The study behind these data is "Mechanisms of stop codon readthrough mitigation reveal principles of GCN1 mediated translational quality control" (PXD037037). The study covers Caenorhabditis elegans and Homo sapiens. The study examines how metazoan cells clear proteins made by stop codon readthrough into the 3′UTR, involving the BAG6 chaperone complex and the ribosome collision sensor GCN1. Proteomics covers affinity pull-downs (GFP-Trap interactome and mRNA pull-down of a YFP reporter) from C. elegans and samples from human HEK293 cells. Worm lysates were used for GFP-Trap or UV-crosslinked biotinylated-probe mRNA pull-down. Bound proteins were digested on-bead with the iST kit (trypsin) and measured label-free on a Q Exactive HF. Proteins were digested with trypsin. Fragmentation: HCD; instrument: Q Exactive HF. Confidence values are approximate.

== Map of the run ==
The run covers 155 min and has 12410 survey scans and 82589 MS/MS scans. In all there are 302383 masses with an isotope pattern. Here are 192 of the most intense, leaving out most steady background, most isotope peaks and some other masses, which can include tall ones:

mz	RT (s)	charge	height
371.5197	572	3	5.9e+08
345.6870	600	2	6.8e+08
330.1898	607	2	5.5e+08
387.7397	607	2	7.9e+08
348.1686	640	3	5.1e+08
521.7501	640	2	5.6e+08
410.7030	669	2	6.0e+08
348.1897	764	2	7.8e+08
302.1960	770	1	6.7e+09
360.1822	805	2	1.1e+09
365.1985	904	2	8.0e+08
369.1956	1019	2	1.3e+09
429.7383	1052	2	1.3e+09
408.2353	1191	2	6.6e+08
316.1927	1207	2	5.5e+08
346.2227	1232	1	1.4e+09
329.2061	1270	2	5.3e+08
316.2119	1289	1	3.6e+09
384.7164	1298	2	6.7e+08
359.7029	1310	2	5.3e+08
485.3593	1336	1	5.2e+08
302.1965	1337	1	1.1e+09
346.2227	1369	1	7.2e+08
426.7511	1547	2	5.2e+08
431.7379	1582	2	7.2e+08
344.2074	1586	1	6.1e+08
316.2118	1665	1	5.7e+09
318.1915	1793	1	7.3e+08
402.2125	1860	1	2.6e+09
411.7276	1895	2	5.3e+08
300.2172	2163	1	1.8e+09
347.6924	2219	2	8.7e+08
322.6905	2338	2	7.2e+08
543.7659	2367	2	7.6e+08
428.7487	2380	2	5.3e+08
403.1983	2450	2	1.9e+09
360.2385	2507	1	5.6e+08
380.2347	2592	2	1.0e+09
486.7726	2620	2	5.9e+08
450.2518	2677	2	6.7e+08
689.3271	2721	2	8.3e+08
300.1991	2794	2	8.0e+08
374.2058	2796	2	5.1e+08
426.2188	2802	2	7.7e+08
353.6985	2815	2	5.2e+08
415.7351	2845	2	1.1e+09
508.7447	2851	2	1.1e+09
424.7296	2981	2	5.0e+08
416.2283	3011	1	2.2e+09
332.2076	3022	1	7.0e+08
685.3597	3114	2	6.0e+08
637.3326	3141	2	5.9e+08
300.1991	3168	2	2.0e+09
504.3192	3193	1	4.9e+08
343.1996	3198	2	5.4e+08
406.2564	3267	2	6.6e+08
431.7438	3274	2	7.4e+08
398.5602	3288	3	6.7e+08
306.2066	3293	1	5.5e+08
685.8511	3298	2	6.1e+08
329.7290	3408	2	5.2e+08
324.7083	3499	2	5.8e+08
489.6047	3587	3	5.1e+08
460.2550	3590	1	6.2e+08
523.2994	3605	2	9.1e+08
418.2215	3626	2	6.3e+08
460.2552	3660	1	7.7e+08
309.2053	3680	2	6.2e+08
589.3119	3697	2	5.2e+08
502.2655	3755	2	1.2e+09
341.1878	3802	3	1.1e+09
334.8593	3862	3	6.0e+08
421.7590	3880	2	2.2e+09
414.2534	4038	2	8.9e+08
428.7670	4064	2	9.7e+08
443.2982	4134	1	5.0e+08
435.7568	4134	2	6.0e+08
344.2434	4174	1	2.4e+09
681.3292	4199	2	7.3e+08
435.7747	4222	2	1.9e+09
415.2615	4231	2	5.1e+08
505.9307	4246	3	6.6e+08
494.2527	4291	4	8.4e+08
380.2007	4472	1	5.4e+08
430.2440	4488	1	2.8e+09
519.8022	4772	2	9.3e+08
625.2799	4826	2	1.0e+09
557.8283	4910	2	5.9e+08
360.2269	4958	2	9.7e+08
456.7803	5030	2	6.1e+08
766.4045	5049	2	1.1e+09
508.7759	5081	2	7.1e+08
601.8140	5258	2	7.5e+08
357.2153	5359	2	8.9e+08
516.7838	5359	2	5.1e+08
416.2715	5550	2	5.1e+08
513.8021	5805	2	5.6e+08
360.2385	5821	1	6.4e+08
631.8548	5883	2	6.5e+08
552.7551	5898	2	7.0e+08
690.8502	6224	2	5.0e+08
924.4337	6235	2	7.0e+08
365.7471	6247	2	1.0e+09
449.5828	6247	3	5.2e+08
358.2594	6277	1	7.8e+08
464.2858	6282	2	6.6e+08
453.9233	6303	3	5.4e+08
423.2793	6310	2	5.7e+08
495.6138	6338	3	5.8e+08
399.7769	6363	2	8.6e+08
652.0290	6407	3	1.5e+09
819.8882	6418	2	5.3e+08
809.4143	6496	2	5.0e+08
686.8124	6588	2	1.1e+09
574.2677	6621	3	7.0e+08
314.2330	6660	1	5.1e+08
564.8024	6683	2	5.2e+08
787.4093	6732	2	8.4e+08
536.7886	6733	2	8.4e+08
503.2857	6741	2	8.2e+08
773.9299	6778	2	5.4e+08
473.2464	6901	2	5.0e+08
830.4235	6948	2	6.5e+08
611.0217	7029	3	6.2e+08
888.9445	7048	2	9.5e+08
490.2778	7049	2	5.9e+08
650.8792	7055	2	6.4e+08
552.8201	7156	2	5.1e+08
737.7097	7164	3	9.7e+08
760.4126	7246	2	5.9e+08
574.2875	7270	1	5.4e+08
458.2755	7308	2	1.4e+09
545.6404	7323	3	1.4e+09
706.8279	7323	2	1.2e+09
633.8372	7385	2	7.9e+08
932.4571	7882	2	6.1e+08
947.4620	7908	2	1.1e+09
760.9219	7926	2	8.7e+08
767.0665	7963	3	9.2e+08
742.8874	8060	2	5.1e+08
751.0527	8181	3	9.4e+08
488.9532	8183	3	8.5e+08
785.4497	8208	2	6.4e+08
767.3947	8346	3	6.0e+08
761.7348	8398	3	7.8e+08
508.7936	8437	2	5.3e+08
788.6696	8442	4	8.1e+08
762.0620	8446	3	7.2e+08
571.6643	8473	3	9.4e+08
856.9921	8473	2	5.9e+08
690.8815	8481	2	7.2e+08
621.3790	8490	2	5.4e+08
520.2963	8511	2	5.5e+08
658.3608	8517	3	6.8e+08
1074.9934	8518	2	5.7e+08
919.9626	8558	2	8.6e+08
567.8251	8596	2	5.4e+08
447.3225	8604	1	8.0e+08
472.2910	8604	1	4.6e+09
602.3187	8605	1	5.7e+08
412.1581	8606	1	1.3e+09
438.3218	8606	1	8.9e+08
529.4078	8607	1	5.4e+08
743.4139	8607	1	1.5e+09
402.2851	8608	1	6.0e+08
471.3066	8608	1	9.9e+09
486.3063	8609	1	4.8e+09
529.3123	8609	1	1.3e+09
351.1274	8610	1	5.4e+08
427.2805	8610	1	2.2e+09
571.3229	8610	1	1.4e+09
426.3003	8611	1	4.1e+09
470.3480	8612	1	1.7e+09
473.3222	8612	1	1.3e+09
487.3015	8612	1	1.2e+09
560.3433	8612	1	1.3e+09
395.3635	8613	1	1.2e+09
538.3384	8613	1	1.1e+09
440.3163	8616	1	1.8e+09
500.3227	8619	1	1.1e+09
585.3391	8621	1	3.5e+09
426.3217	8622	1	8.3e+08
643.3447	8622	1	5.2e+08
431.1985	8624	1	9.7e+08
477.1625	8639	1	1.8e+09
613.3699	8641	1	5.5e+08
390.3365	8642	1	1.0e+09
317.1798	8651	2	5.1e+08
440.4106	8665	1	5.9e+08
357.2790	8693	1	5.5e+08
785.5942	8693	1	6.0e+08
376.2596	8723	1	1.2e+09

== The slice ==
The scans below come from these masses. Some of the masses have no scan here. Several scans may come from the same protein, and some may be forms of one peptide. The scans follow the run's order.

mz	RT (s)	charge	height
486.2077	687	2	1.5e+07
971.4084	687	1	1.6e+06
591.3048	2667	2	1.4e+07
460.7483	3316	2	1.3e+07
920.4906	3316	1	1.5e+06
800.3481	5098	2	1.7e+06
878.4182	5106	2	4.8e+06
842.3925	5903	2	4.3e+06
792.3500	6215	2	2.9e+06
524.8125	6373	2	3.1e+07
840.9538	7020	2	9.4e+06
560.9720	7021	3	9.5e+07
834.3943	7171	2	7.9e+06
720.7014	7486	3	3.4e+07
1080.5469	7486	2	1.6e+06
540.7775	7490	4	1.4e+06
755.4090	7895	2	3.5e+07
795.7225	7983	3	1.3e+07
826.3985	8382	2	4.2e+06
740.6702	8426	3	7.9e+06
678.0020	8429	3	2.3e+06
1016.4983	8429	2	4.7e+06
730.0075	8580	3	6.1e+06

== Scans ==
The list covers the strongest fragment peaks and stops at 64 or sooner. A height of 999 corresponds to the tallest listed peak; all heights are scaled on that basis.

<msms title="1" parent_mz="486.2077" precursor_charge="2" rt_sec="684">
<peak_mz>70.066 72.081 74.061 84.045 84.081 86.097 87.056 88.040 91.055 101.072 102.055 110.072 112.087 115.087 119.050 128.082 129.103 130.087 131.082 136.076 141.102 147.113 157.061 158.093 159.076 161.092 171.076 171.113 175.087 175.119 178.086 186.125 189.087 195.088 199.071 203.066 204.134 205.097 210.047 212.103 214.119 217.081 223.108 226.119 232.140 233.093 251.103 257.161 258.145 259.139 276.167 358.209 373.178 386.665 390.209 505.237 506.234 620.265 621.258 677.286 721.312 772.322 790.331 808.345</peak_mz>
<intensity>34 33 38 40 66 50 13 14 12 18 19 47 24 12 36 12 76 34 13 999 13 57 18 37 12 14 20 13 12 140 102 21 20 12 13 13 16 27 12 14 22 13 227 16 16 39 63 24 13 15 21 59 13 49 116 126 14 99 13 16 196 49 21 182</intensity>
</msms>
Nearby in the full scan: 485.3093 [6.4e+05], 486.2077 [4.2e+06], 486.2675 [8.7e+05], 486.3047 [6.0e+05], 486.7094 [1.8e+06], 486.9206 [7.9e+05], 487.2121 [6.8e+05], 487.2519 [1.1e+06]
Top hit: YSTDDNTR (99%)
From: Peptidase_M13_N domain-containing protein (nep-17, O45569)
Annotation: [(74.061, "imm(T)"), (87.056, "imm(N)"), (88.040, "imm(D)"), (112.087, "imm(R-NH3)"), (136.076, "imm(Y)"), (158.093, "y1-NH3"), (161.092, "internal-ST-CO"), (171.076, "internal-ST-H2O"), (175.119, "y1"), (189.087, "internal-ST"), (199.071, "internal-TD-H2O"), (217.081, "internal-TD"), (223.108, "a2"), (233.093, "b2-H2O"), (251.103, "b2"), (259.139, "y2-NH3"), (276.167, "y2"), (390.209, "y3"), (505.237, "y4"), (620.265, "y5"), (721.312, "y6"), (790.331, "y7-H2O"), (808.345, "y7")]

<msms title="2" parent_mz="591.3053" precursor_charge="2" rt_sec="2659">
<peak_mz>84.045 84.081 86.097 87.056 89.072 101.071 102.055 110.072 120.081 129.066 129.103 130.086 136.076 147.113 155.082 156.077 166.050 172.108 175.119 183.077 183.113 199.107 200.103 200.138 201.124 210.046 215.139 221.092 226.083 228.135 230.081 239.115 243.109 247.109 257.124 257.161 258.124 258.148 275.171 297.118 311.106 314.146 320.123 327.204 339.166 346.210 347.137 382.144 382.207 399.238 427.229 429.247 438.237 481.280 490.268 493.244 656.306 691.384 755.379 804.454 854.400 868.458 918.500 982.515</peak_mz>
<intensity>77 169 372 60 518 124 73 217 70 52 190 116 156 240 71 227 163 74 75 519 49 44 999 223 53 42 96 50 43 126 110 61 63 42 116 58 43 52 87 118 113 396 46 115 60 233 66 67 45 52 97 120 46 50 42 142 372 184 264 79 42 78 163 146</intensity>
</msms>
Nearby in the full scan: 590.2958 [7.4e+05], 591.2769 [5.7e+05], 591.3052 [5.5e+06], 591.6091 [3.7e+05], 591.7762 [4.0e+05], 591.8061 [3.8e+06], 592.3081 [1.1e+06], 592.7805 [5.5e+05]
Top hit: AQNLVYM(+15.99)AQK (99%)
From: Peptidase_M13_N domain-containing protein (nep-17, O45569)
Annotation: [(84.045, "imm(Q-NH3)"), (84.081, "imm(K-NH3)"), (86.097, "imm(L/I)"), (87.056, "imm(N)"), (101.071, "imm(Q)"), (129.103, "y1-H2O"), (130.086, "y1-NH3"), (136.076, "imm(Y)"), (147.113, "y1"), (172.108, "a2"), (183.077, "b2-NH3"), (200.103, "b2"), (200.138, "internal-NL-CO"), (228.135, "internal-NL"), (243.109, "internal-QN"), (257.161, "y2-H2O"), (258.148, "y2-NH3"), (275.171, "y2"), (297.118, "b3-NH3"), (311.106, "internal-YM(+15.99)"), (314.146, "b3"), (327.204, "internal-NLV"), (346.210, "y3"), (347.137, "internal-M(+15.99)AQ"), (382.144, "internal-YM(+15.99)A"), (399.238, "a4"), (427.229, "b4"), (429.247, "y4-CH4SO"), (490.268, "internal-NLVY"), (493.244, "y4"), (656.306, "y5"), (755.379, "y6"), (868.458, "y7"), (918.500, "y8-CH4SO"), (982.515, "y8")]

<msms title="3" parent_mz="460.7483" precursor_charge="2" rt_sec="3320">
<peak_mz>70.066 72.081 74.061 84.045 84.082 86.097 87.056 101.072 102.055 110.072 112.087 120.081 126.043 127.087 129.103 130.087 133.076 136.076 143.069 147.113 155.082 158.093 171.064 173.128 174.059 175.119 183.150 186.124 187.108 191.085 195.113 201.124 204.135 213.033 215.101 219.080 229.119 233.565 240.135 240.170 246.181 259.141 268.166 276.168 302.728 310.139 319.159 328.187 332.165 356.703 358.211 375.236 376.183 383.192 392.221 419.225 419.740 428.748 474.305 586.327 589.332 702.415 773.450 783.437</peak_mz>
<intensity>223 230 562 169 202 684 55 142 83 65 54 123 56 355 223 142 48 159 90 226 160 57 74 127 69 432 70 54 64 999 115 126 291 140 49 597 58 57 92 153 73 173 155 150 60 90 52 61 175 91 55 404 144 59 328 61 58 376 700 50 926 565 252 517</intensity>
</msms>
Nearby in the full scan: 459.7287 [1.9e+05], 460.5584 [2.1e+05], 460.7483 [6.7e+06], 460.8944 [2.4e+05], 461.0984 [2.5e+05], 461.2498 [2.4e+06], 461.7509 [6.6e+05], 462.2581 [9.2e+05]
Top hit: M(+15.99)ALDVVTR (99%)
From: Peptidase_M13_N domain-containing protein (nep-17, O45569)
Annotation: [(72.081, "imm(V)"), (74.061, "imm(T)"), (86.097, "imm(L/I)"), (112.087, "imm(R-NH3)"), (155.082, "b2-CH4SO"), (158.093, "y1-NH3"), (173.128, "internal-VT-CO"), (175.119, "y1"), (187.108, "internal-DV-CO"), (191.085, "a2"), (201.124, "internal-VT"), (215.101, "internal-DV"), (219.080, "b2"), (229.119, "internal-LD"), (259.141, "y2-NH3"), (268.166, "b3-CH4SO"), (276.168, "y2"), (328.187, "internal-LDV"), (332.165, "b3"), (358.211, "y3-NH3"), (375.236, "y3"), (383.192, "b4-CH4SO"), (428.748, "p-CH4SO++"), (474.305, "y4"), (589.332, "y5"), (702.415, "y6"), (773.450, "y7")]

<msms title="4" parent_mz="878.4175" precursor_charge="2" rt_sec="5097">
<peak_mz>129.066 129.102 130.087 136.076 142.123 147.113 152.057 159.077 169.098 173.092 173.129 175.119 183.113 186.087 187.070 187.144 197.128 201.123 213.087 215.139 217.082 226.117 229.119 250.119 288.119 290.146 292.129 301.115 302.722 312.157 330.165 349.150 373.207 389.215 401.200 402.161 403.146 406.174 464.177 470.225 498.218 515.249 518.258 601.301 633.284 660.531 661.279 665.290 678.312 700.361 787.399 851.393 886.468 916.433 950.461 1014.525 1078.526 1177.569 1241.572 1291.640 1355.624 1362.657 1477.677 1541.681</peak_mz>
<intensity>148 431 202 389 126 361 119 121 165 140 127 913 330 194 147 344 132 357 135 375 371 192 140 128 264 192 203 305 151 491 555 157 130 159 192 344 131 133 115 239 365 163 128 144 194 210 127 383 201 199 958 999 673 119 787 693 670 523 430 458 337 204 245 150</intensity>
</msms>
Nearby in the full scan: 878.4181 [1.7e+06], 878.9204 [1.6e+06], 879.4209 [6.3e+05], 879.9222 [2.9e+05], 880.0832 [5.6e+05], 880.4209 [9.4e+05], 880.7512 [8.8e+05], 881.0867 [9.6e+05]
Top hit: ITDANYQVSVM(+15.99)EVDR (99%)
From: Peptidase_M13_N domain-containing protein (nep-17, O45569)
Annotation: [(136.076, "imm(Y)"), (159.077, "internal-DA-CO"), (175.119, "y1"), (186.087, "internal-AN"), (187.070, "internal-DA"), (187.144, "a2"), (197.128, "b2-H2O"), (201.123, "internal-EV-CO"), (215.139, "b2"), (217.082, "internal-TD"), (229.119, "internal-EV"), (288.119, "internal-TDA"), (290.146, "y2"), (292.129, "internal-YQ"), (301.115, "internal-DAN"), (312.157, "b3-H2O"), (330.165, "b3"), (349.150, "internal-ANY"), (373.207, "a4"), (389.215, "y3"), (401.200, "b4"), (402.161, "internal-TDAN"), (406.174, "internal-NYQ"), (464.177, "internal-DANY"), (498.218, "b5-NH3"), (515.249, "b5"), (518.258, "y4"), (661.279, "b6-NH3"), (665.290, "y5"), (678.312, "b6"), (700.361, "y6-CH4SO"), (787.399, "y7-CH4SO"), (851.393, "y7"), (886.468, "y8-CH4SO"), (950.461, "y8"), (1014.525, "y9-CH4SO"), (1078.526, "y9"), (1241.572, "y10"), (1355.624, "y11"), (1362.657, "y12-CH4SO"), (1541.681, "y13")]

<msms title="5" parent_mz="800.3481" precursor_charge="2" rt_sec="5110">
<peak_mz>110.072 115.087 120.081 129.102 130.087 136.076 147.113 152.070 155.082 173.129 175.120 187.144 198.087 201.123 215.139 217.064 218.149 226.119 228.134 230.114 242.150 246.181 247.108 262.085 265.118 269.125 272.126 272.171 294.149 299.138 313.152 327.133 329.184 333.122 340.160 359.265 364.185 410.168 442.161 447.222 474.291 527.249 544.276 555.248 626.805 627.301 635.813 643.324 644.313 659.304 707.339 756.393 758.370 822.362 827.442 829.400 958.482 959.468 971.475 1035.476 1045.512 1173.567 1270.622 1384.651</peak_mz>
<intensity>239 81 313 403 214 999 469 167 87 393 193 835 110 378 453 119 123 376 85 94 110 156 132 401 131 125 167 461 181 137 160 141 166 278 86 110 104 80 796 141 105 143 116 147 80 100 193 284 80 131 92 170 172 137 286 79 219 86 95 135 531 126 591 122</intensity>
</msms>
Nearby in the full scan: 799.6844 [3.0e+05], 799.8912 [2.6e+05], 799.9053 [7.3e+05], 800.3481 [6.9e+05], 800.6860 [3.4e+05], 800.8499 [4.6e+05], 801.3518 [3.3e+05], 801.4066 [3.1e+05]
Top hit: M(+15.99)NAYQM(+15.99)AVDYYAK (99%)
From: Peptidase_M13_N domain-containing protein (nep-17, O45569)
Annotation: [(129.102, "y1-H2O"), (130.087, "y1-NH3"), (136.076, "imm(Y)"), (147.113, "y1"), (198.087, "b2-CH4SO"), (201.123, "y2-NH3"), (218.149, "y2"), (262.085, "b2"), (269.125, "b3-CH4SO"), (333.122, "b3"), (364.185, "y3-NH3"), (442.161, "internal-DYY"), (527.249, "y4-NH3"), (544.276, "y4"), (659.304, "y5"), (758.370, "y6"), (829.400, "y7")]

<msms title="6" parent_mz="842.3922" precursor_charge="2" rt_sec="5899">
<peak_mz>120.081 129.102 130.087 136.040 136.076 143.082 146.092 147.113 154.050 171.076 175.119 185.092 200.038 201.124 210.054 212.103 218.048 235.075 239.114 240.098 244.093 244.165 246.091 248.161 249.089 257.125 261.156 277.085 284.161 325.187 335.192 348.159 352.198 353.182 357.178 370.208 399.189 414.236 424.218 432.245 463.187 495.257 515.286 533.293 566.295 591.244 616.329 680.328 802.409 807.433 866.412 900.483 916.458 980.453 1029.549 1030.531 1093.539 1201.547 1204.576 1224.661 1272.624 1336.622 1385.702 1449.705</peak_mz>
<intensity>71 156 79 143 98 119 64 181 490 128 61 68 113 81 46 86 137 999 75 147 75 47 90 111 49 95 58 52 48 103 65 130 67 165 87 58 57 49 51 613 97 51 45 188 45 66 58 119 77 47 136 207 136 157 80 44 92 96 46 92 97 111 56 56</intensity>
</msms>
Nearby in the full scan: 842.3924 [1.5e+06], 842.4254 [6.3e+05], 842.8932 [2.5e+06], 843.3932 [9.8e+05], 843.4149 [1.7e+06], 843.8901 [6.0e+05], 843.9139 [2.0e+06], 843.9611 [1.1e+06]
Top hit: SM(+15.99)IDQLNWM(+15.99)TPSTK (99%)
From: Peptidase_M13_N domain-containing protein (nep-17, O45569)
Annotation: [(129.102, "y1-H2O"), (130.087, "y1-NH3"), (147.113, "y1"), (171.076, "b2-CH4SO"), (185.092, "internal-PS"), (235.075, "b2"), (244.093, "internal-DQ"), (248.161, "y2"), (249.089, "internal-M(+15.99)T"), (284.161, "b3-CH4SO"), (335.192, "y3"), (348.159, "b3"), (357.178, "internal-IDQ"), (399.189, "b4-CH4SO"), (414.236, "y4-H2O"), (432.245, "y4"), (463.187, "b4"), (515.286, "y5-H2O"), (533.293, "y5"), (591.244, "b5"), (616.329, "y6-CH4SO"), (680.328, "y6"), (802.409, "y7-CH4SO"), (866.412, "y7"), (916.458, "y8-CH4SO"), (980.453, "y8"), (1093.539, "y9"), (1204.576, "y10-NH3"), (1272.624, "y11-CH4SO"), (1336.622, "y11"), (1385.702, "y12-CH4SO"), (1449.705, "y12")]

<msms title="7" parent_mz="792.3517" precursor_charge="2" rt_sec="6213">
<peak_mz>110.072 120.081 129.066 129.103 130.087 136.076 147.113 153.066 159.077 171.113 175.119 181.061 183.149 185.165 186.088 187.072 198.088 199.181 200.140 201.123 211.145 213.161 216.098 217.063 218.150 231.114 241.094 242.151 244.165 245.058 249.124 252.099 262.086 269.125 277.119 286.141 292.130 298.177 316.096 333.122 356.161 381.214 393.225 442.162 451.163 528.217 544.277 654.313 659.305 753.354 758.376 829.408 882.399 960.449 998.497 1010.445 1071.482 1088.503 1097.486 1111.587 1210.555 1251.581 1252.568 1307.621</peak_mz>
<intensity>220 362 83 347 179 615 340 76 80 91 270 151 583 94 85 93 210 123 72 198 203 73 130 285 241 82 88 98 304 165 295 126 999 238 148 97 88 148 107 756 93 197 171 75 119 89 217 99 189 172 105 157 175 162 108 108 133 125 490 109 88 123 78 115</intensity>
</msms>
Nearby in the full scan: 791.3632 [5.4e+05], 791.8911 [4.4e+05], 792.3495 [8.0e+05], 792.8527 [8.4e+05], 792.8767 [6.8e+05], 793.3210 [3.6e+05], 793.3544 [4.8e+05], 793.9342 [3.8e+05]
Relative to scan 5, this peptide measures about 15.99 Da lighter. Shared peaks include scan 5's b2, b3, y1, y2, y4, y5, y6 and y7.
Top hit: M(+15.99)NAYQMAVDYYAK (99%)
From: Peptidase_M13_N domain-containing protein (nep-17, O45569)
Annotation: [(129.103, "y1-H2O"), (130.087, "y1-NH3"), (136.076, "imm(Y)"), (147.113, "y1"), (171.113, "internal-AV"), (186.088, "internal-NA"), (198.088, "b2-CH4SO"), (200.140, "y2-H2O"), (201.123, "y2-NH3"), (218.150, "y2"), (245.058, "b2-NH3"), (262.086, "b2"), (269.125, "b3-CH4SO"), (286.141, "internal-AVD"), (292.130, "internal-YQ"), (316.096, "b3-NH3"), (333.122, "b3"), (381.214, "y3"), (442.162, "internal-DYY"), (544.277, "y4"), (659.305, "y5"), (758.376, "y6"), (829.408, "y7"), (960.449, "y8"), (1071.482, "y9-NH3"), (1088.503, "y9"), (1251.581, "y10")]

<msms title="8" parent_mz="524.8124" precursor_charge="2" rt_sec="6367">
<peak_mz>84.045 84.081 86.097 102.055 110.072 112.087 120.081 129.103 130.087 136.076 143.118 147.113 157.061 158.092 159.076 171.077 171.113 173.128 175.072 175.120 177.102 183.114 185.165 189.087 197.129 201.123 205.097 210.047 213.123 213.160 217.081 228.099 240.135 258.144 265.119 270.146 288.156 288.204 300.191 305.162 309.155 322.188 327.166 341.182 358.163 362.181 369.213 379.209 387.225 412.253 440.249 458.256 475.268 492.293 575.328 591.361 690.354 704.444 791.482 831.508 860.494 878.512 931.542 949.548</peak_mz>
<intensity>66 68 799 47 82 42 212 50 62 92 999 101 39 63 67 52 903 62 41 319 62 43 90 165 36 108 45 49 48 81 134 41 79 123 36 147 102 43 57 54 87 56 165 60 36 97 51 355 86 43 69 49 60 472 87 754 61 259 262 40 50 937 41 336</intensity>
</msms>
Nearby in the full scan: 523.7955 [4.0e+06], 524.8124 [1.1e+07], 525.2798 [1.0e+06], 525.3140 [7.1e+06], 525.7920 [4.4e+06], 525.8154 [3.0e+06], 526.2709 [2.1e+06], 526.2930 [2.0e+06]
Top hit: VASSIVIGFR (99%)
From: Peptidase_M13_N domain-containing protein (nep-17, O45569)
Annotation: [(86.097, "imm(L/I)"), (112.087, "imm(R-NH3)"), (120.081, "imm(F)"), (143.118, "a2"), (157.061, "internal-SS-H2O"), (158.092, "y1-NH3"), (159.076, "internal-AS"), (171.113, "b2"), (173.128, "internal-SI-CO"), (175.072, "internal-SS"), (175.120, "y1"), (177.102, "internal-GF-CO"), (183.114, "internal-SI-H2O"), (185.165, "internal-IV-CO"), (201.123, "internal-SI"), (205.097, "internal-GF"), (213.160, "internal-IV"), (240.135, "b3-H2O"), (258.144, "b3"), (270.146, "internal-SSI-H2O"), (288.156, "internal-SSI"), (300.191, "internal-SIV"), (305.162, "y2-NH3"), (322.188, "y2"), (327.166, "b4-H2O"), (362.181, "y3-NH3"), (379.209, "y3"), (387.225, "internal-SSIV"), (440.249, "b5-H2O"), (458.256, "b5"), (492.293, "y4"), (591.361, "y5"), (704.444, "y6"), (791.482, "y7"), (860.494, "y8-H2O"), (878.512, "y8"), (931.542, "y9-H2O"), (949.548, "y9")]

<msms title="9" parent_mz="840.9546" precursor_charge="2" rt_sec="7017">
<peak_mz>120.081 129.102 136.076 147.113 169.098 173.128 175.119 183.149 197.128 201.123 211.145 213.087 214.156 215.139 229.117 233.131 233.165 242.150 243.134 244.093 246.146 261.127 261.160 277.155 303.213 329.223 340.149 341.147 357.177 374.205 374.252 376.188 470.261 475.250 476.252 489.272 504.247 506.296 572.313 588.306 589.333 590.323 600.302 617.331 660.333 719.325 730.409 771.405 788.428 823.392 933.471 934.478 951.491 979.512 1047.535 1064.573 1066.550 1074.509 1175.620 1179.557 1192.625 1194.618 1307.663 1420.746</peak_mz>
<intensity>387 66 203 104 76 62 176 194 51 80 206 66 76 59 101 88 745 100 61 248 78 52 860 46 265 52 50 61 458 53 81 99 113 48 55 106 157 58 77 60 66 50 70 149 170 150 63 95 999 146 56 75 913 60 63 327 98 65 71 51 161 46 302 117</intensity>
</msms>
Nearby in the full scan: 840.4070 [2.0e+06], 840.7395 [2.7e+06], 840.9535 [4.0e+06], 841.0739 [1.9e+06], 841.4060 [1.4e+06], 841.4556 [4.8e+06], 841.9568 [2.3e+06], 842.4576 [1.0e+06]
Top hit: LFIDQIYPTATDRK (99%)
From: Peptidase_M13_N domain-containing protein (nep-17, O45569)
Annotation: [(120.081, "imm(F)"), (129.102, "y1-H2O"), (136.076, "imm(Y)"), (147.113, "y1"), (201.123, "internal-ID-CO"), (214.156, "internal-QI-CO"), (229.117, "internal-ID"), (233.165, "a2"), (242.150, "internal-QI"), (244.093, "internal-DQ"), (261.160, "b2"), (277.155, "internal-IY"), (303.213, "y2"), (357.177, "internal-IDQ"), (374.205, "internal-IYP"), (376.188, "internal-FID"), (470.261, "internal-IDQI"), (476.252, "y8++"), (489.272, "b4"), (504.247, "internal-FIDQ"), (572.313, "y5-H2O"), (588.306, "y10-NH3++"), (589.333, "a5"), (590.323, "y5"), (600.302, "b5-NH3"), (617.331, "b5"), (730.409, "b6"), (771.405, "y7-NH3"), (788.428, "y7"), (933.471, "y8-H2O"), (951.491, "y8"), (1064.573, "y9"), (1175.620, "y10-NH3"), (1192.625, "y10"), (1307.663, "y11"), (1420.746, "y12")]

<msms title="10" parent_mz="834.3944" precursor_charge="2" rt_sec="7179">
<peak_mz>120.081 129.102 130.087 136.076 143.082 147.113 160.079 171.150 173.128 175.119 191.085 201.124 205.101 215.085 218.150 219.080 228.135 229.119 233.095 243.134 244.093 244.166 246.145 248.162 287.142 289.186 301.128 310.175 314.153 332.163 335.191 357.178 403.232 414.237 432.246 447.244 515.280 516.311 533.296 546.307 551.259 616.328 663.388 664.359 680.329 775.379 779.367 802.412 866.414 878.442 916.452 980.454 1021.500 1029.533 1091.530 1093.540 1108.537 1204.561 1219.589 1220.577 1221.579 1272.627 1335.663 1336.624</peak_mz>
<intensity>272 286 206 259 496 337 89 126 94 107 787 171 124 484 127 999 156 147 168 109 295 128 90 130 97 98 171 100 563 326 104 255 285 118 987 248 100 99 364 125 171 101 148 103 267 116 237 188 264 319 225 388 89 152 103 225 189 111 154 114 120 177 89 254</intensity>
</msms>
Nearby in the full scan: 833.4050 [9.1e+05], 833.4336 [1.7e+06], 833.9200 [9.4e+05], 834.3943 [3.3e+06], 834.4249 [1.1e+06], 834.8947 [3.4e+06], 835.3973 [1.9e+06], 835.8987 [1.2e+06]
Against scan 6, the neutral mass is about 16.00 Da lighter. Recurring here: that scan's y3, y4, y5, y6, y7, y8, y9 and y11. Moved by the same mass: that scan's b2 to 219.080, b3 to 332.163.
Top hit: SMIDQLNWM(+15.99)TPSTK (99%)
From: Peptidase_M13_N domain-containing protein (nep-17, O45569)
Annotation: [(129.102, "y1-H2O"), (130.087, "y1-NH3"), (147.113, "y1"), (191.085, "a2"), (201.124, "internal-ID-CO"), (219.080, "b2"), (228.135, "internal-LN"), (229.119, "internal-ID"), (244.093, "internal-DQ"), (248.162, "y2"), (301.128, "internal-NW"), (314.153, "b3-H2O"), (332.163, "b3"), (335.191, "y3"), (357.178, "internal-IDQ"), (414.237, "y4-H2O"), (432.246, "y4"), (515.280, "y5-H2O"), (533.296, "y5"), (616.328, "y6-CH4SO"), (680.329, "y6"), (802.412, "y7-CH4SO"), (866.414, "y7"), (916.452, "y8-CH4SO"), (980.454, "y8"), (1029.533, "y9-CH4SO"), (1093.540, "y9"), (1204.561, "y10-NH3"), (1221.579, "y10"), (1272.627, "y11-CH4SO"), (1336.624, "y11")]

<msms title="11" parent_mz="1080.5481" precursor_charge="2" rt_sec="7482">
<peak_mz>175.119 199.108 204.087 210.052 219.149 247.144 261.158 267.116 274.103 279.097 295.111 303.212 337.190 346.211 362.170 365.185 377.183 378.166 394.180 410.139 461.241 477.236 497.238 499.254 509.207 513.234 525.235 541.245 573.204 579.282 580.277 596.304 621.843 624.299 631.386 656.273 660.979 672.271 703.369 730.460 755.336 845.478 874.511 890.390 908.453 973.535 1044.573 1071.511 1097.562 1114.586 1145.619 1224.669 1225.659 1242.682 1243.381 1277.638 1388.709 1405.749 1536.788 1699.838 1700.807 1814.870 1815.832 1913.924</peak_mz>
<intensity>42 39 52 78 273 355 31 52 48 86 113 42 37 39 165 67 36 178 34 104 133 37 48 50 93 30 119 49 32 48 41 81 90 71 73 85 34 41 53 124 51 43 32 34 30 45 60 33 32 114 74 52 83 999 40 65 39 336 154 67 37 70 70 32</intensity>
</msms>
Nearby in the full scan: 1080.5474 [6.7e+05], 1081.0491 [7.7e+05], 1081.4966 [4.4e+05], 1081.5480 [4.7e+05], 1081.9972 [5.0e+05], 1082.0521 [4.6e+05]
Top hit: VFVDYMYPTAQDVTNIRK (99%)
From: Peptidase_M13_N domain-containing protein (nep-17, O45569)
Annotation: [(199.108, "internal-PT"), (219.149, "a2"), (247.144, "b2"), (267.116, "internal-YM-CO"), (279.097, "internal-DY"), (295.111, "internal-YM"), (303.212, "y2"), (346.211, "b3"), (362.170, "internal-FVD"), (378.166, "internal-VDY"), (410.139, "internal-DYM"), (461.241, "b4"), (509.207, "internal-VDYM"), (525.235, "internal-FVDY"), (596.304, "a5"), (621.843, "y11++"), (624.299, "b5"), (631.386, "y5"), (703.369, "y12++"), (730.460, "y6"), (755.336, "b6"), (845.478, "y7"), (973.535, "y8"), (1044.573, "y9"), (1145.619, "y10"), (1224.669, "y11-H2O"), (1225.659, "y11-NH3"), (1242.682, "y11"), (1388.709, "y12-NH3"), (1405.749, "y12"), (1536.788, "y13"), (1699.838, "y14"), (1814.870, "y15"), (1913.924, "y16")]

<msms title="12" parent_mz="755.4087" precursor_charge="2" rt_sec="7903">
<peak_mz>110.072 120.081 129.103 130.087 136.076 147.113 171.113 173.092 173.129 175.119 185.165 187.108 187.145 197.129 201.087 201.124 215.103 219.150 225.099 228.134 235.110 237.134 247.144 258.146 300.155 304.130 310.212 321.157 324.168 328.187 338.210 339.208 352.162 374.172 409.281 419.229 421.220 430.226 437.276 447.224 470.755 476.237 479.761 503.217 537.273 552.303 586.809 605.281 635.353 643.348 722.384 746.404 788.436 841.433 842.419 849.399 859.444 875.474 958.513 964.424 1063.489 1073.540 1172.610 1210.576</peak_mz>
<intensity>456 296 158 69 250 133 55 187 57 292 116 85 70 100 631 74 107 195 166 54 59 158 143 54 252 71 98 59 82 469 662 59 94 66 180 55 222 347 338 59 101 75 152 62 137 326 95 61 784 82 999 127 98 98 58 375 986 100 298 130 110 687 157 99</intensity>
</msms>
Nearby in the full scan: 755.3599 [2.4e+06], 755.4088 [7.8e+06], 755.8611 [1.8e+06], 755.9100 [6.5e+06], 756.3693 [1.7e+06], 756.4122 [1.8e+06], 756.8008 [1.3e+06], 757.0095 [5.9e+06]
Top hit: (-17.03)-QILVDVHSPSIYR (99%)
From: Peptidase_M13_N domain-containing protein (nep-17, O45569)
Annotation: [(110.072, "imm(H)"), (136.076, "imm(Y)"), (173.129, "internal-SI-CO"), (175.119, "y1"), (187.108, "internal-VD-CO"), (197.129, "a2"), (201.124, "internal-SI"), (215.103, "internal-VD"), (225.099, "internal-HS"), (237.134, "internal-VH"), (310.212, "a3"), (321.157, "y2-NH3"), (324.168, "internal-VHS"), (328.187, "internal-LVD"), (338.210, "b3"), (352.162, "internal-DVH"), (409.281, "a4"), (421.220, "y7-H2O++"), (430.226, "y7++"), (437.276, "b4"), (470.755, "y8-H2O++"), (479.761, "y8++"), (537.273, "y9++"), (552.303, "b5"), (635.353, "y5"), (643.348, "y11++"), (722.384, "y6"), (746.404, "p-H2O++"), (788.436, "b7"), (841.433, "y7-H2O"), (842.419, "y7-NH3"), (859.444, "y7"), (958.513, "y8"), (1073.540, "y9")]
Another precursor seems to contribute: AEVFVDPFEEAEK [z=2] - y1 147.113, b2 201.087, b3 300.155, b4 447.224, y4 476.237, y5 605.281, y7 849.399, y8 964.424

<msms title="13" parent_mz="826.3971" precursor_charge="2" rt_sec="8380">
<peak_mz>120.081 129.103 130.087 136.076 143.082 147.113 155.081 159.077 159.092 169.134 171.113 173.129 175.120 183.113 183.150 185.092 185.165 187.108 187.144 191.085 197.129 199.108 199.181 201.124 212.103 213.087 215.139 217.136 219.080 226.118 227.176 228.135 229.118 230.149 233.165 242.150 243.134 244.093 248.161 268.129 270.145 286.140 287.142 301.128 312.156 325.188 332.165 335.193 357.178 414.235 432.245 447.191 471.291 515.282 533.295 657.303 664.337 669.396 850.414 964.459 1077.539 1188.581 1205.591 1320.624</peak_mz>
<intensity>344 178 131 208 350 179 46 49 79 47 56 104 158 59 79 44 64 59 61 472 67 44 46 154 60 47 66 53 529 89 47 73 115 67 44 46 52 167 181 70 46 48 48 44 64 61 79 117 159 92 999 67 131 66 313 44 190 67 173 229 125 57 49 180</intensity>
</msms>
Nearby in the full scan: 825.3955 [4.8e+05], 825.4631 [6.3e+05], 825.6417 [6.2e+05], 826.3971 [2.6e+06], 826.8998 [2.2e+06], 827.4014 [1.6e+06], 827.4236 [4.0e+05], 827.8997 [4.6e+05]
Relative to scan 10, the neutral mass is about 15.99 Da lighter. Recurring here: that scan's b2, b3, y1, y2, y3, y4 and y5. Shifted by that mass: scan 10's y6 to 664.337, y7 to 850.414, y8 to 964.459, y9 to 1077.539, y10 to 1205.591.
Top hit: SMIDQLNWMTPSTK (99%)
From: Peptidase_M13_N domain-containing protein (nep-17, O45569)
Annotation: [(129.103, "y1-H2O"), (130.087, "y1-NH3"), (147.113, "y1"), (159.092, "imm(W)"), (171.113, "internal-TP-CO"), (185.092, "internal-PS"), (191.085, "a2"), (199.108, "internal-TP"), (201.124, "internal-ID-CO"), (219.080, "b2"), (228.135, "internal-LN"), (229.118, "internal-ID"), (230.149, "y2-H2O"), (242.150, "internal-QL"), (244.093, "internal-DQ"), (248.161, "y2"), (268.129, "internal-TPS-H2O"), (286.140, "internal-TPS"), (301.128, "internal-NW"), (332.165, "b3"), (335.193, "y3"), (357.178, "internal-IDQ"), (414.235, "y4-H2O"), (432.245, "y4"), (447.191, "b4"), (515.282, "y5-H2O"), (533.295, "y5"), (664.337, "y6"), (850.414, "y7"), (964.459, "y8"), (1077.539, "y9"), (1188.581, "y10-NH3"), (1205.591, "y10"), (1320.624, "y11")]

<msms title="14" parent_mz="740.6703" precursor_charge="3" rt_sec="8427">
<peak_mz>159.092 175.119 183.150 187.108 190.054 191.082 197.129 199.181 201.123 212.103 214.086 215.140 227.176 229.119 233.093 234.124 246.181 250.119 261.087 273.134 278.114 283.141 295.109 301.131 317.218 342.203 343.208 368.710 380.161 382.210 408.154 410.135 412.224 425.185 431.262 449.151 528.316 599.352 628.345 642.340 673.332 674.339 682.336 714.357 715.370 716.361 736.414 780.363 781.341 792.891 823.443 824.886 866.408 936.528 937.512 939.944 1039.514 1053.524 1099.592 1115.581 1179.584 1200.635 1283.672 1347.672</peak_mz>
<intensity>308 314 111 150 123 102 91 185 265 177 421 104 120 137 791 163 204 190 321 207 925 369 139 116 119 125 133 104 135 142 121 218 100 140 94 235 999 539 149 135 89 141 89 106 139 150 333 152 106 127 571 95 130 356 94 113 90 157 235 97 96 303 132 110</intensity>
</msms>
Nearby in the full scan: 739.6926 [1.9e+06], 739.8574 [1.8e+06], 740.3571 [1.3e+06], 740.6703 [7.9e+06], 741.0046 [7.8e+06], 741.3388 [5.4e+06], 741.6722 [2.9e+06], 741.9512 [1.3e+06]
Top hit: YNFM(+15.99)DWM(+15.99)TYLSHAPNAVK (99%)
From: Peptidase_M13_N domain-containing protein (nep-17, O45569)
Annotation: [(159.092, "imm(W)"), (201.123, "internal-LS"), (212.103, "internal-PN"), (246.181, "y2"), (250.119, "a2"), (261.087, "b2-NH3"), (278.114, "b2"), (283.141, "internal-APN"), (295.109, "internal-FM(+15.99)"), (317.218, "y3"), (368.710, "y7++"), (382.210, "internal-PNAV"), (408.154, "b3-NH3"), (412.224, "y8++"), (425.185, "b3"), (431.262, "y4"), (449.151, "internal-M(+15.99)DW"), (528.316, "y5"), (599.352, "y6"), (642.340, "y12-CH4SO++"), (674.339, "y12++"), (736.414, "y7"), (792.891, "y14-CH4SO++"), (823.443, "y8"), (824.886, "y14++"), (936.528, "y9"), (1099.592, "y10"), (1200.635, "y11"), (1283.672, "y12-CH4SO"), (1347.672, "y12")]

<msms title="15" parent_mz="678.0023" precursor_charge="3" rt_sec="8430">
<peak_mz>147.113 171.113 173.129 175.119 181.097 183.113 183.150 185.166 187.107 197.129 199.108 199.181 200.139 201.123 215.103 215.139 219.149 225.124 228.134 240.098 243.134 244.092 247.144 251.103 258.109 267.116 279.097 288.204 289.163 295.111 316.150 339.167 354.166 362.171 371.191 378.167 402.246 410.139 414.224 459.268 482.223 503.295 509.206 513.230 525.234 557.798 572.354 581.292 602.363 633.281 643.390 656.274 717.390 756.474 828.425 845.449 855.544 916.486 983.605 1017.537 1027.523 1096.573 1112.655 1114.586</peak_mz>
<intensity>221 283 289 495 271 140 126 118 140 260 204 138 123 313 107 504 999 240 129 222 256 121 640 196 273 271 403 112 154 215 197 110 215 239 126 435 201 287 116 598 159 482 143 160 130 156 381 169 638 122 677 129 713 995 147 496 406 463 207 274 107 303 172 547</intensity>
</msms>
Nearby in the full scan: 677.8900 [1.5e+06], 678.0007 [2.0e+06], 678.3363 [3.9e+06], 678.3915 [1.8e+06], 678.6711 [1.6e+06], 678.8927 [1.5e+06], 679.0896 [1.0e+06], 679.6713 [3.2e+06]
Compared with scan 11, the neutral mass is about 128.10 Da lighter. Recurring here: that scan's b2. Moved by the same mass: that scan's y2 to 175.119 (y1 here), y5 to 503.295 (y4 here), y6 to 602.363 (y5 here), y7 to 717.390 (y6 here), y8 to 845.449 (y7 here).
Top hit: VFVDYMYPTAQDVTNIR (99%)
From: Peptidase_M13_N domain-containing protein (nep-17, O45569)
Annotation: [(175.119, "y1"), (219.149, "a2"), (247.144, "b2"), (288.204, "y2"), (316.150, "internal-DVT"), (362.171, "internal-FVD"), (378.167, "internal-VDY"), (402.246, "y3"), (410.139, "internal-DYM"), (414.224, "y7-H2O++"), (503.295, "y4"), (509.206, "internal-VDYM"), (513.230, "internal-PTAQD"), (525.234, "internal-FVDY"), (557.798, "y10++"), (602.363, "y5"), (717.390, "y6"), (828.425, "y7-NH3"), (845.449, "y7"), (916.486, "y8"), (1017.537, "y9"), (1096.573, "y10-H2O"), (1114.586, "y10")]

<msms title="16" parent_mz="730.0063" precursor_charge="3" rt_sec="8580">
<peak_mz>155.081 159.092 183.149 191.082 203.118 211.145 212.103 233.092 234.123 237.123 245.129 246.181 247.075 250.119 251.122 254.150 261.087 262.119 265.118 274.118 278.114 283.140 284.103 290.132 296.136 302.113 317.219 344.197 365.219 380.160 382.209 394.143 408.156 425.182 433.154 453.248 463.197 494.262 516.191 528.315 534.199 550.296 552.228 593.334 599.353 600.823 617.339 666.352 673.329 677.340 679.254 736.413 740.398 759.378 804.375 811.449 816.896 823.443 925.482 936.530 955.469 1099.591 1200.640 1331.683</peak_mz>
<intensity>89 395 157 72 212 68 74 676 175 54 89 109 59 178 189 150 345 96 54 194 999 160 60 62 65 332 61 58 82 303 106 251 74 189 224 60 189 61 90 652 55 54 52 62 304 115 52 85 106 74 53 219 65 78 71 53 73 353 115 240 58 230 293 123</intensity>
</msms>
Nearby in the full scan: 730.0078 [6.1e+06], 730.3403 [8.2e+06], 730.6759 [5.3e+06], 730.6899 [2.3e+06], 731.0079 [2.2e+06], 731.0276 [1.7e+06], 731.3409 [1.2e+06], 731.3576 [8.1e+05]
Compared with scan 14, this peptide measures about 31.99 Da lighter. The peaks in common include that scan's y3, y5, y6, y7, y8, y9, y10 and y11.
Top hit: YNFMDWMTYLSHAPNAVK (99%)
From: Peptidase_M13_N domain-containing protein (nep-17, O45569)
Annotation: [(159.092, "imm(W)"), (212.103, "internal-PN"), (234.123, "internal-NF-CO"), (237.123, "internal-TY-CO"), (246.181, "y2"), (247.075, "internal-MD"), (250.119, "a2"), (261.087, "b2-NH3"), (262.119, "internal-NF"), (265.118, "internal-TY"), (274.118, "internal-DW-CO"), (278.114, "b2"), (283.140, "internal-APN"), (296.136, "internal-SHA"), (302.113, "internal-DW"), (317.219, "y3"), (382.209, "internal-PNAV"), (394.143, "internal-FMD"), (408.156, "b3-NH3"), (425.182, "b3"), (433.154, "internal-MDW"), (528.315, "y5"), (534.199, "internal-DWMT"), (550.296, "y10++"), (599.353, "y6"), (600.823, "y11++"), (736.413, "y7"), (759.378, "y13++"), (816.896, "y14++"), (823.443, "y8"), (936.530, "y9"), (1099.591, "y10"), (1200.640, "y11"), (1331.683, "y12")]

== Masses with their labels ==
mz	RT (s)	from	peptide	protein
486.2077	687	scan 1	YSTDDNTR	nep-17
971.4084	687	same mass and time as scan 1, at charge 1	YSTDDNTR	nep-17
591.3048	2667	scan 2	AQNLVYM(+15.99)AQK	nep-17
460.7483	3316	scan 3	M(+15.99)ALDVVTR	nep-17
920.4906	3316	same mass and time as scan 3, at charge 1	M(+15.99)ALDVVTR	nep-17
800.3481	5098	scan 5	M(+15.99)NAYQM(+15.99)AVDYYAK	nep-17
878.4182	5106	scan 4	ITDANYQVSVM(+15.99)EVDR	nep-17
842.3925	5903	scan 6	SM(+15.99)IDQLNWM(+15.99)TPSTK	nep-17
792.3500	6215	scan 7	M(+15.99)NAYQMAVDYYAK	nep-17
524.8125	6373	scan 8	VASSIVIGFR	nep-17
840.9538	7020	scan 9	LFIDQIYPTATDRK	nep-17
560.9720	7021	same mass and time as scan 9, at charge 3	LFIDQIYPTATDRK	nep-17
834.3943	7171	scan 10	SMIDQLNWM(+15.99)TPSTK	nep-17
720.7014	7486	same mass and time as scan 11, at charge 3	VFVDYMYPTAQDVTNIRK	nep-17
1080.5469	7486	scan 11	VFVDYMYPTAQDVTNIRK	nep-17
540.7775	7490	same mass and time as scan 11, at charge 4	VFVDYMYPTAQDVTNIRK	nep-17
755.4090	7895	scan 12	(-17.03)-QILVDVHSPSIYR	nep-17
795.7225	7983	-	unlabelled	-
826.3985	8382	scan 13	SMIDQLNWMTPSTK	nep-17
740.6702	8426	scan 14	YNFM(+15.99)DWM(+15.99)TYLSHAPNAVK	nep-17
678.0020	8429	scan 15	VFVDYMYPTAQDVTNIR	nep-17
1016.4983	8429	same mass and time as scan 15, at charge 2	VFVDYMYPTAQDVTNIR	nep-17
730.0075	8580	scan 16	YNFMDWMTYLSHAPNAVK	nep-17

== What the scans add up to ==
- Scans 1, 2, 3, 4, 5, 6, 7, 8, 9, 10, 11, 12, 13, 14, 15 and 16: 12 peptides of Peptidase_M13_N domain-containing protein (nep-17, O45569). These scans cover residues 496-509, 518-541, 790-802, 866-878, 909-918, 1058-1065, 1096-1103, 1122-1139, 1142-1156 and 1246-1263 of its 1589 residues.